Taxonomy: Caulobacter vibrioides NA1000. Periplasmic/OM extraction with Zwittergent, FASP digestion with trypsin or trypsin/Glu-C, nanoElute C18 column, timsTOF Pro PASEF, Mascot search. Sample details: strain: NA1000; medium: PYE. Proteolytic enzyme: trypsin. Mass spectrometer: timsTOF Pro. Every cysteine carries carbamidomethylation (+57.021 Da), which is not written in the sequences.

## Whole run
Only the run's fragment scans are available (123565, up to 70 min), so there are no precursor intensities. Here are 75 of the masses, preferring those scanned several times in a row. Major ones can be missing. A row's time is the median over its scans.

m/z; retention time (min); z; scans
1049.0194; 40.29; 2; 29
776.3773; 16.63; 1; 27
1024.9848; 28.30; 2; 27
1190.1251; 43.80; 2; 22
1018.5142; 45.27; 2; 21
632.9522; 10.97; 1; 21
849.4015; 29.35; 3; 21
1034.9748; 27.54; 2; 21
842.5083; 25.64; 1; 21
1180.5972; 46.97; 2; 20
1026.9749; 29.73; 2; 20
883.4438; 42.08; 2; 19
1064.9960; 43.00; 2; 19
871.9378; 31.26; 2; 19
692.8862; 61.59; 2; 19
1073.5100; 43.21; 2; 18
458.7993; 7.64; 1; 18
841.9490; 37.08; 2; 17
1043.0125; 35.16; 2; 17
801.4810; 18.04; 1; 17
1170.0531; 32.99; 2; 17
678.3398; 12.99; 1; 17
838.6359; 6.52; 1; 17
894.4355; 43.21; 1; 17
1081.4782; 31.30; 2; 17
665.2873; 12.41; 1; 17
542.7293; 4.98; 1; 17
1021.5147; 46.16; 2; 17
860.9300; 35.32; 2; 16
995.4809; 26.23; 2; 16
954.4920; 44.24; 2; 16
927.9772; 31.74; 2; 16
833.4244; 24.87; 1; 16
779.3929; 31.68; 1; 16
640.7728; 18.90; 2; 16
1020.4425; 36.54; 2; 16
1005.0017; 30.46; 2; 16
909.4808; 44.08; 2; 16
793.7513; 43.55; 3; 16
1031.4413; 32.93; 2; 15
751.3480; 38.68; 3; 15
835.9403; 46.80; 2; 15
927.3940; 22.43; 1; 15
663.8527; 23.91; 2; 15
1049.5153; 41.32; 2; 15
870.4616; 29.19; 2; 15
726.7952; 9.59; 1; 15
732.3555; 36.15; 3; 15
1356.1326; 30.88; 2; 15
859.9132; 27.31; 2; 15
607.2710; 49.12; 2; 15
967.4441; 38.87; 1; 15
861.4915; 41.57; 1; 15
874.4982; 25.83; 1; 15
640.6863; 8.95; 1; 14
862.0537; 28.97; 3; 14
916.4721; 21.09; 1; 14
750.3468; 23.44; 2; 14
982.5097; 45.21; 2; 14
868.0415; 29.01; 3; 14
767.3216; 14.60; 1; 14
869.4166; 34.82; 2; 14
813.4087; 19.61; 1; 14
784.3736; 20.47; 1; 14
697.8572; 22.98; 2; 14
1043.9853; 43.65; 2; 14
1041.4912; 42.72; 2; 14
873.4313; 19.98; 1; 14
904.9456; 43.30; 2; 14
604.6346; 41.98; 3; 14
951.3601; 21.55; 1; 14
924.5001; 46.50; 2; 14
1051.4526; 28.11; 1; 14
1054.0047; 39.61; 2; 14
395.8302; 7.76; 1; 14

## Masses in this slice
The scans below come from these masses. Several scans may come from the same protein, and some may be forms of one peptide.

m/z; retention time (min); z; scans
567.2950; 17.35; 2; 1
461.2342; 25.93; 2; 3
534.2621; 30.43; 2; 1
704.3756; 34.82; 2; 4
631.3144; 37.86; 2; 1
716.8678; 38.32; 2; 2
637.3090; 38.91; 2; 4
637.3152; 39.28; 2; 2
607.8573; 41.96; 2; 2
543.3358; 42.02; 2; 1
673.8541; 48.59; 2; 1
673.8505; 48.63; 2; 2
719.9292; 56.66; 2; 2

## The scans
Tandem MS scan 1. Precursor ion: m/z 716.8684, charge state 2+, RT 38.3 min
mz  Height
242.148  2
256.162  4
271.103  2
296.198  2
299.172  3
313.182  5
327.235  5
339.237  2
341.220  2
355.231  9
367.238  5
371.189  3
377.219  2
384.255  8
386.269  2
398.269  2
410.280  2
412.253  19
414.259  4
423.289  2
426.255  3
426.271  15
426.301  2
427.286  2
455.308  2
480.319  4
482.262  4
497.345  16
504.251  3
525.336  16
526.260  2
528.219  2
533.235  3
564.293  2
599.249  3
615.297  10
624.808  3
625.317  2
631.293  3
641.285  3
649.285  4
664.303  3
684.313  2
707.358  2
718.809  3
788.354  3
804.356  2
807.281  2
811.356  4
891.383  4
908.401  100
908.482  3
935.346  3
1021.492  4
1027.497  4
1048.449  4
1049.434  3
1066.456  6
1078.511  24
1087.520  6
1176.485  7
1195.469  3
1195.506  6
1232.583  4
Call: LAAVGIPCFGGSQR
Conf.: very high, 99%
Close rivals: nothing close
Fragment ions: y8 = 908.401, y10 = 1078.511, b5 = 412.253, a6 = 497.345, b6 = 525.336, b4 = 355.231, a4 = 327.235, y9 = 1021.492, b3 = 256.162, y8-NH3 = 891.383, y7 = 811.356, y5 = 504.251, y12++ = 624.808, AAVG internal = 299.172, AAV internal = 242.148

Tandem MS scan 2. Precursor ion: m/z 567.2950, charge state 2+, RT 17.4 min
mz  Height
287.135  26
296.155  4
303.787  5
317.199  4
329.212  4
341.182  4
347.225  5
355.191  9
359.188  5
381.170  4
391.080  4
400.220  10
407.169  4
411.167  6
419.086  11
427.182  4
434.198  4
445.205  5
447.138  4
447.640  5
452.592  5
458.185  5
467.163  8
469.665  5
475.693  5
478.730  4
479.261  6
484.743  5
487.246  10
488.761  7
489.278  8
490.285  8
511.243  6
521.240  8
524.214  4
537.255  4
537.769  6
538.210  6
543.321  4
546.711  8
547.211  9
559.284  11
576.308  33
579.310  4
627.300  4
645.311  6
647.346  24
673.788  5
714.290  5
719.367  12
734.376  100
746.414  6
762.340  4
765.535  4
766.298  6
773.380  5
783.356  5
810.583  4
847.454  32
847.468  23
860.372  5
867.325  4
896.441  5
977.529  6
Call: SAQLSASATAAR
Conf.: very high, 99%
Close rivals: nothing close
Fragment ions: y8 = 734.376, y6 = 576.308, b3 = 287.135, y7 = 647.346, y9 = 847.468, y6-NH3 = 559.284, b4 = 400.220, b5 = 487.246, y5 = 489.278, b7 = 645.311, y10-H2O++ = 479.261, y3 = 317.199, b7-H2O = 627.300

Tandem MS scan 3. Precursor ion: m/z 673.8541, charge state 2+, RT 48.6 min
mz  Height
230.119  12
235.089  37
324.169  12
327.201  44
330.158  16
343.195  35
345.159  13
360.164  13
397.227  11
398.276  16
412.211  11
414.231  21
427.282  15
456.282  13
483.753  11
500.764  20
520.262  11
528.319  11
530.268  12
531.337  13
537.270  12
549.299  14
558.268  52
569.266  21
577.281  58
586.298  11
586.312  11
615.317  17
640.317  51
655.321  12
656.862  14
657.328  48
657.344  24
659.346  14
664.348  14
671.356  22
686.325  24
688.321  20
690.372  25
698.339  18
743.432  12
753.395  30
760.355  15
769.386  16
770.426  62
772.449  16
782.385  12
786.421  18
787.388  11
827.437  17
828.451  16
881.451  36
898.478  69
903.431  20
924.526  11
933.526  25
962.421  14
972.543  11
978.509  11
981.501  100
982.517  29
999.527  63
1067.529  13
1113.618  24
Call: VLNVCALGATLSE
Conf.: very high, 99%
Close rivals: nothing close
Fragment ions: b10-H2O = 981.501, b9 = 898.478, b10 = 999.527, b7 = 770.426, y6 = 577.281, b6-NH3 = 640.317, b3 = 327.201, y2 = 235.089, b9-NH3 = 881.451, LGAT internal = 343.195, b7-NH3 = 753.395, b10-NH3 = 982.517, y7 = 690.372, b6 = 657.344, b5-NH3 = 569.266, y9-H2O = 903.431, b8 = 827.437, CAL internal = 345.159, y5 = 520.262, b5 = 586.298

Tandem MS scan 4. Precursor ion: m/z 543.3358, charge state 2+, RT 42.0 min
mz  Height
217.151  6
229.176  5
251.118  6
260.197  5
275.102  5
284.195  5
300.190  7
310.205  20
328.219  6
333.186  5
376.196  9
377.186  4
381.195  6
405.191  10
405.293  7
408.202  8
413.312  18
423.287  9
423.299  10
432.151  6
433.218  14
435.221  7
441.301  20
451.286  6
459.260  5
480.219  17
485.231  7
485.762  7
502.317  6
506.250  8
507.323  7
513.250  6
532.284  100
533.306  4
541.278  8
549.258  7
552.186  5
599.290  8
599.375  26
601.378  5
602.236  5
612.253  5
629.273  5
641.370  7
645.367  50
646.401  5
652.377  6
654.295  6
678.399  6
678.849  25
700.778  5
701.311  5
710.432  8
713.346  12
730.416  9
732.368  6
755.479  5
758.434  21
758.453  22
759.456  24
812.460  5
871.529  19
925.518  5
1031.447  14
Call: LTILLVGSGGR
Conf.: very high, 99%
Close rivals: nothing close
Fragment ions: y6 = 532.284, y7 = 645.367, y8 = 758.453, b4 = 441.301, y9 = 871.529, a4 = 413.312, y5 = 433.218, b4-H2O = 423.299, y4 = 376.196, b3 = 328.219

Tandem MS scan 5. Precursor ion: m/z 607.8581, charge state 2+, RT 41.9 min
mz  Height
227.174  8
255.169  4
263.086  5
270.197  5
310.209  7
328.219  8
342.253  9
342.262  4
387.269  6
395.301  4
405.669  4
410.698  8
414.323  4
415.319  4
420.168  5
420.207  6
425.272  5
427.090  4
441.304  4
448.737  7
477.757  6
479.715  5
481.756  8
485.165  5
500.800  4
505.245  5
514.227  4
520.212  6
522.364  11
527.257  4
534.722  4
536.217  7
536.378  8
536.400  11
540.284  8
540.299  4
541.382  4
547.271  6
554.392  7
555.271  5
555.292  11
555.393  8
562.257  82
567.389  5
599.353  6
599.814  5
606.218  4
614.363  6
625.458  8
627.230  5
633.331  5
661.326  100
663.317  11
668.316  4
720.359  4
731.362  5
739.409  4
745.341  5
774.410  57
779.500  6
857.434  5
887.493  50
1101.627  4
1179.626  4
Relative to scan 4, the neutral mass is about 129.04 Da heavier. Shared peaks include scan 4's b3 and b4. Moved by the same mass: that scan's y5 to 562.257 (y6 here), y6 to 661.326 (y7 here), y7 to 774.410 (y8 here), y8 to 887.493 (y9 here).
Call: LTILLVGSGGRE
Conf.: very high, 99%
Close rivals: nothing close
Fragment ions: y7 = 661.326, y6 = 562.257, y8 = 774.410, y9 = 887.493, b5-H2O = 536.378, IL internal = 227.174, b3 = 328.219, b3-H2O = 310.209, b5 = 554.392, precursor-NH3++ = 599.353, b8-H2O = 779.500, y11 = 1101.627, y10++ = 500.800, b4 = 441.304

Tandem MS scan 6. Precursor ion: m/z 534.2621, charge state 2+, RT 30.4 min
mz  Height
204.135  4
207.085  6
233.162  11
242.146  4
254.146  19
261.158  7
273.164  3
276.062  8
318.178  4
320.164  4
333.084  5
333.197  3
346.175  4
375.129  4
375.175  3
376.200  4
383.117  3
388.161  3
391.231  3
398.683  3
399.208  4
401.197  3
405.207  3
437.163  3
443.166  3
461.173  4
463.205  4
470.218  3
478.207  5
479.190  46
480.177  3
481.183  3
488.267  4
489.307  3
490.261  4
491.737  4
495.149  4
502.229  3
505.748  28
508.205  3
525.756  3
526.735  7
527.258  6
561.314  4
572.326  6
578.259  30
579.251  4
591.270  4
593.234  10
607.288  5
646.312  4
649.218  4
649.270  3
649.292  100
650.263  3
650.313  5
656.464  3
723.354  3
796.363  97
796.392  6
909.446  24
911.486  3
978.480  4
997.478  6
Call: ASLFAVCDGK
Conf.: very high, 99%
Close rivals: nothing close
Fragment ions: y6 = 649.292, y7 = 796.363, y4 = 479.190, y5 = 578.259, y8 = 909.446, b3-H2O = 254.146, LF-CO internal = 233.162, CD internal = 276.062, LF internal = 261.158, CDG internal = 333.084, FAVC internal = 478.207, y2 = 204.135, VCD internal = 375.129, y9-H2O = 978.480, FAV internal = 318.178, y4-H2O = 461.173, b5 = 490.261, y7++ = 398.683, precursor-NH3++ = 525.756

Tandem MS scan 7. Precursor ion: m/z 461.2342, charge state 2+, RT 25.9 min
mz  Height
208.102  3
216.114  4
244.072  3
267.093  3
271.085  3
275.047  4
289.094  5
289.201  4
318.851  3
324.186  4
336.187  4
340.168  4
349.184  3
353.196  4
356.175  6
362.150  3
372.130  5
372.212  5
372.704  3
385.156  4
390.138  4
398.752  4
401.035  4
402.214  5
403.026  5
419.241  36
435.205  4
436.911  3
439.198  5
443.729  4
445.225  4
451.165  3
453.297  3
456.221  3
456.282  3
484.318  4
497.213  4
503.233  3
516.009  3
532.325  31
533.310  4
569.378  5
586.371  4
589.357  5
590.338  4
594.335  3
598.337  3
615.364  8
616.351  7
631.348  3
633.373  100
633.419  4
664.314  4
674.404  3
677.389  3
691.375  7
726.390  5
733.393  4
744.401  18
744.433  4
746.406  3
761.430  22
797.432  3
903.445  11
Call: CQTLMLR
Conf.: high, 95%
Close rivals: nothing close
Fragment ions: y5 = 633.373, y3 = 419.241, y4 = 532.325, y6 = 761.430, y6-NH3 = 744.401, y5-H2O = 615.364, y5-NH3 = 616.351, y3-NH3 = 402.214, b3-H2O = 372.130, y6-H2O++ = 372.212, b2 = 289.094, b3 = 390.138, a3 = 362.150, y6-NH3++ = 372.704, b2-H2O = 271.085

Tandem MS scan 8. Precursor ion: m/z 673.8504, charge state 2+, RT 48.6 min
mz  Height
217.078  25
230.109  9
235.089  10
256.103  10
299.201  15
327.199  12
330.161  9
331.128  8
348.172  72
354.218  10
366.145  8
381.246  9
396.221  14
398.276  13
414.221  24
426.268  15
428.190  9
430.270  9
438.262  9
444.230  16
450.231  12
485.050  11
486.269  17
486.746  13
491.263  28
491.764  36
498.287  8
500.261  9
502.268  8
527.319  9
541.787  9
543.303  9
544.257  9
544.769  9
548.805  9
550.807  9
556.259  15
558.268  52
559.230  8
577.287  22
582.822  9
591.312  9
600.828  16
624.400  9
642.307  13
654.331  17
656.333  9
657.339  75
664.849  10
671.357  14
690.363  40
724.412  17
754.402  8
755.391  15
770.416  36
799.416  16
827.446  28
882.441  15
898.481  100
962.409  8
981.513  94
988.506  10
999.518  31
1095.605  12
The same precursor as scan 3 and at about the same time. Shared peaks include that scan's b6, b7, b8, b9, b10, y2, y6 and y7.
Call: VLNVCALGATLSE
Conf.: very high, 99%
Close rivals: nothing close
Fragment ions: b9 = 898.481, b10-H2O = 981.513, b6 = 657.339, y3 = 348.172, y7 = 690.363, b7 = 770.416, b10 = 999.518, b8 = 827.446, y2-H2O = 217.078, y6 = 577.287, b4 = 426.268, a3 = 299.201, a4 = 398.276, b3 = 327.199, b11-NH3 = 1095.605, y2 = 235.089, precursor-H2O++ = 664.849, y3-H2O = 330.161

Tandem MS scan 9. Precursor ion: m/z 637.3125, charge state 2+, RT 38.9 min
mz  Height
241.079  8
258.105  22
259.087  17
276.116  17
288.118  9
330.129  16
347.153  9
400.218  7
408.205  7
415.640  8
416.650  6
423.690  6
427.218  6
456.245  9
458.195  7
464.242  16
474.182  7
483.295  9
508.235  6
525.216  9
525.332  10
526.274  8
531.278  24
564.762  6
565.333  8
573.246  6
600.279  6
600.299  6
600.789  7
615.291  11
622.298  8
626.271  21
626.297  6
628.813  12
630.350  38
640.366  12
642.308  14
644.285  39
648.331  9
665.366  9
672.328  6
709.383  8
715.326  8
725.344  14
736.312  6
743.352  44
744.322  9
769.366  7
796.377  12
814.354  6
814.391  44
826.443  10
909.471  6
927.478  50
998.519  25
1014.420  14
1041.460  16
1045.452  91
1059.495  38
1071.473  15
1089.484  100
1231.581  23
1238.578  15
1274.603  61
Call: ATDADGLVALAQE
Conf.: very high, 99%
Close rivals: nothing close
Fragment ions: b10 = 927.478, b9 = 814.391, b8 = 743.352, b7 = 644.285, y6 = 630.350, b11 = 998.519, y5 = 531.278, y2-H2O = 258.105, b7-H2O = 626.271, y2 = 276.116, y3-NH3 = 330.129, b8-H2O = 725.344, b9-H2O = 796.377, precursor-NH3++ = 628.813, b3 = 288.118, y3 = 347.153, b5 = 474.182, b10-H2O = 909.471

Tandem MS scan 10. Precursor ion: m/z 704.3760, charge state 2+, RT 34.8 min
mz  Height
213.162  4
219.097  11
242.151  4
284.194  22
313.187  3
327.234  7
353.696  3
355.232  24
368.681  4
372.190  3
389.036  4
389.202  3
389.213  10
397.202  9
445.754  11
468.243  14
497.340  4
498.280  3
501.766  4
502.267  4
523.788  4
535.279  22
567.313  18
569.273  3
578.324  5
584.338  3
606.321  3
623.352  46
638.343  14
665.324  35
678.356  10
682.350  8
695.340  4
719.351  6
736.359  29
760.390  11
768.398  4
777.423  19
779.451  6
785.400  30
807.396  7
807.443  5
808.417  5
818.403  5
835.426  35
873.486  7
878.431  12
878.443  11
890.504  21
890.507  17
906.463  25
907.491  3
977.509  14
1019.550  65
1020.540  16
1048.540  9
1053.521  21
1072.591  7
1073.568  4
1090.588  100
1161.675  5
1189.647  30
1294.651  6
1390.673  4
Call: LVAAPGNPGIEAVAE
Conf.: very high, 99%
Close rivals: nothing close
Fragment ions: b12 = 1090.588, b11 = 1019.550, b7 = 623.352, b13 = 1189.647, y8 = 785.400, b4 = 355.232, b3 = 284.194, y11 = 1053.521, b9 = 777.423, PGIEAV internal = 567.313, b10 = 890.507, PGIEA internal = 468.243, b9-NH3 = 760.390, y2 = 219.097, b12-H2O = 1072.591, b10-NH3 = 873.486, y14 = 1294.651, VAA internal = 242.151, b2 = 213.162, b12-NH3 = 1073.568, y4 = 389.202, b7-NH3 = 606.321

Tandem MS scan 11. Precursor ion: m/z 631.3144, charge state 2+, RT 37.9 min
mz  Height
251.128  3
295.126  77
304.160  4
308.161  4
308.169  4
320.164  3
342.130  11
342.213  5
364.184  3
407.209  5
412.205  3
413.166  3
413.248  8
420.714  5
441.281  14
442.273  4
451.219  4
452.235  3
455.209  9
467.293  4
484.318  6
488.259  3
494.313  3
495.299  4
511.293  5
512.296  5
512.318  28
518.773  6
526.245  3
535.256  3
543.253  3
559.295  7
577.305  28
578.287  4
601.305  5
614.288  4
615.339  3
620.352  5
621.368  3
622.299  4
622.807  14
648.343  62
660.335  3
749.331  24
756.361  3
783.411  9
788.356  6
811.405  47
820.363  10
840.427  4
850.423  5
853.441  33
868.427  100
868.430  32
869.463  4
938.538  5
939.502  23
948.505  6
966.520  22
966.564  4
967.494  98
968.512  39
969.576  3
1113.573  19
Call: HGLPTAAYGVFE
Conf.: very high, 99%
Close rivals: nothing close
Fragment ions: b10 = 967.494, y2 = 295.126, b7 = 648.343, b8 = 811.405, b9 = 868.430, b6 = 577.305, a10 = 939.502, precursor-NH3++ = 622.807, a8 = 783.411, b6-H2O = 559.295, b9-H2O = 850.423, a7 = 620.352, a9 = 840.427, y5 = 614.288, precursor-H2O++ = 622.299, b3 = 308.169, y4 = 451.219, b5-H2O = 488.259, y7 = 756.361

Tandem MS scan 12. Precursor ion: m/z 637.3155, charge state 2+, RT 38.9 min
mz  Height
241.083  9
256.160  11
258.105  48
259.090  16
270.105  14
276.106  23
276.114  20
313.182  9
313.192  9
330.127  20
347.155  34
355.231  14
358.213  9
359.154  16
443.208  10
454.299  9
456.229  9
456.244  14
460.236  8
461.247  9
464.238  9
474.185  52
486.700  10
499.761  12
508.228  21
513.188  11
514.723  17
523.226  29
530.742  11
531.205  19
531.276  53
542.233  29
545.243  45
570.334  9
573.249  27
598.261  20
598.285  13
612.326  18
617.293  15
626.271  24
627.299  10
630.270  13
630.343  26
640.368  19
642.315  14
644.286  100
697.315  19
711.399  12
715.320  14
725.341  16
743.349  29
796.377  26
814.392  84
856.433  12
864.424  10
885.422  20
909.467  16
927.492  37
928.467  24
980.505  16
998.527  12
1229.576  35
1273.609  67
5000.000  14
Same precursor as scan 9 and at about the same time. The peaks in common include scan 9's b8, b9, b10, b11, y2, y3, y5 and y6.
Call: ATDADGLVALAQE
Conf.: very high, 99%
Close rivals: nothing close
Fragment ions: b7 = 644.286, b9 = 814.392, y5 = 531.276, b5 = 474.185, y2-H2O = 258.105, b10 = 927.492, y3 = 347.155, b8 = 743.349, y6 = 630.343, b9-H2O = 796.377, b7-H2O = 626.271, y2 = 276.114, y3-NH3 = 330.127, b6 = 531.205, y6-H2O = 612.326, y2-NH3 = 259.090, b11-H2O = 980.505, b8-H2O = 725.341, b4 = 359.154, b10-H2O = 909.467, VALA internal = 355.231, b3-H2O = 270.105, b11 = 998.527, b6-H2O = 513.188, y4-NH3 = 443.208, y4 = 460.236

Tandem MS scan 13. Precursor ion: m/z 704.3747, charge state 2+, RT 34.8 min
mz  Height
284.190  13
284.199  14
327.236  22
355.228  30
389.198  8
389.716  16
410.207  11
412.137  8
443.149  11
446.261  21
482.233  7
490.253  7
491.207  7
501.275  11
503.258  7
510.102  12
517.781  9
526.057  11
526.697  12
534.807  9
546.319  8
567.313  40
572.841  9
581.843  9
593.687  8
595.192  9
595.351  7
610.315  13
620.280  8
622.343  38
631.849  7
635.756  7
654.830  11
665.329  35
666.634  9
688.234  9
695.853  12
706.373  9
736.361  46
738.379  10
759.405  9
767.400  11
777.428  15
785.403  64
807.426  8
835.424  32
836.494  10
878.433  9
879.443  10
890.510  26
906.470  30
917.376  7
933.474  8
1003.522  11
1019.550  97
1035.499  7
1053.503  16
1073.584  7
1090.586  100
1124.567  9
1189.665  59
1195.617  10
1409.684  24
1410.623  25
Same precursor as scan 10 and at about the same time. The peaks in common include that scan's b9, b10, b11, b12, b13, y4, y8 and y11.
Call: LVAAPGNPGIEAVAE
Conf.: very high, 99%
Close rivals: nothing close
Fragment ions: b12 = 1090.586, b11 = 1019.550, y8 = 785.403, b13 = 1189.665, PGIEAV internal = 567.313, b4 = 355.228, b10 = 890.510, y11 = 1053.503, b9 = 777.428, b3 = 284.199, precursor-NH3++ = 695.853, y8-H2O = 767.400, y13 = 1195.617, y12 = 1124.567, b9-H2O = 759.405, y4 = 389.198, y11-H2O = 1035.499, b12-NH3 = 1073.584

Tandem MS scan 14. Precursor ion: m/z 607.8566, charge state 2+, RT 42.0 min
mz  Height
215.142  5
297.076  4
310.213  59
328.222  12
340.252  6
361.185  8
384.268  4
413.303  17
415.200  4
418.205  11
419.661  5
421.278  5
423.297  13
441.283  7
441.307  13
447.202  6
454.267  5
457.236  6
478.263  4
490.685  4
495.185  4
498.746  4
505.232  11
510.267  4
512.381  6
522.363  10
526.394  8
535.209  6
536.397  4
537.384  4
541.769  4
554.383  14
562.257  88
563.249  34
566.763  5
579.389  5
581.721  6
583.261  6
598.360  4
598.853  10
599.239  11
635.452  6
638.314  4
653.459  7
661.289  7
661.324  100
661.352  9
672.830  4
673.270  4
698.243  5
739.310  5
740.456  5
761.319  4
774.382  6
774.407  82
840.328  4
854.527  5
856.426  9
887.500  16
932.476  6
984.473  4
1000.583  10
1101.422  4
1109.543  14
The same precursor as scan 5 and at about the same time. Recurring here: scan 5's b3, b4, b5, y6, y7, y8 and y9.
Call: LTILLVGSGGRE
Conf.: very high, 99%
Close rivals: nothing close
Fragment ions: y7 = 661.324, y6 = 562.257, y8 = 774.407, b3-H2O = 310.213, y9 = 887.500, b5 = 554.383, b4-H2O = 423.297, b4 = 441.307, b3 = 328.222, y5 = 505.232, y4 = 418.205, precursor-H2O++ = 598.853, y10 = 1000.583, y3 = 361.185, a5 = 526.394, b6 = 653.459, b6-H2O = 635.452, b2 = 215.142, b9 = 854.527

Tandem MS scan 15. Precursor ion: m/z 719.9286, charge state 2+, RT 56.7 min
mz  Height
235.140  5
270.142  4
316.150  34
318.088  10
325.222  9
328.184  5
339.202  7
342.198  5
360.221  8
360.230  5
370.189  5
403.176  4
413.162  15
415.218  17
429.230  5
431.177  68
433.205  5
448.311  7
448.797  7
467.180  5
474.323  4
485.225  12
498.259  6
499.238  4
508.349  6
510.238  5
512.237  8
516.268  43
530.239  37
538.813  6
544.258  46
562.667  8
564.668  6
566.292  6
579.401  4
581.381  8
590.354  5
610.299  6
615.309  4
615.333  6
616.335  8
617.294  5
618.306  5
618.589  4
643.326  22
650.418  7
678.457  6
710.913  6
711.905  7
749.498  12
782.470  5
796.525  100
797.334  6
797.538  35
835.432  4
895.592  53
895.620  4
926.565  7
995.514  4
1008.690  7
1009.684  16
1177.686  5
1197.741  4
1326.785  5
Call: LDSDIVPILLAAAK
Conf.: high, 90%
Close rivals: nothing close
Fragment ions: y8 = 796.525, b4 = 431.177, y9 = 895.592, b5 = 544.258, b3 = 316.150, b6 = 643.326, SDIV internal = 415.218, b4-H2O = 413.162, y4 = 360.221, y10 = 1008.690, precursor-H2O++ = 710.913, PILLA internal = 508.349, a6 = 615.333, DIV internal = 328.184

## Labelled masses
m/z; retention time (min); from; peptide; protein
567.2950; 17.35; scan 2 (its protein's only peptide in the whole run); SAQLSASATAAR; mopJ (rests on one peptide)
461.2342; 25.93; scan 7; CQTLMLR; purD
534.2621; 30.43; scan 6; ASLFAVCDGK; purD
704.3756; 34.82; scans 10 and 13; LVAAPGNPGIEAVAE; purD
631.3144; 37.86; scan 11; HGLPTAAYGVFE; purD
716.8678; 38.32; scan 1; LAAVGIPCFGGSQR; purD
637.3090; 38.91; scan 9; ATDADGLVALAQE; purD
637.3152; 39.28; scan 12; ATDADGLVALAQE; purD
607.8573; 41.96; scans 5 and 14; LTILLVGSGGRE; purD
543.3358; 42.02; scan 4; LTILLVGSGGR; purD
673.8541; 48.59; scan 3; VLNVCALGATLSE; purD
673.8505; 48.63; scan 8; VLNVCALGATLSE; purD
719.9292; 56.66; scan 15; LDSDIVPILLAAAK; purD

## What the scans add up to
- Scans 1, 3, 4, 5, 6, 7, 8, 9, 10, 11, 12, 13, 14 and 15: 10 peptides of Phosphoribosylamine--glycine ligase (purD, Q9ABD2). These scans cover residues 4-15, 31-45, 51-63, 85-98, 116-127, 195-204, 295-315 and 384-396 of its 427 residues.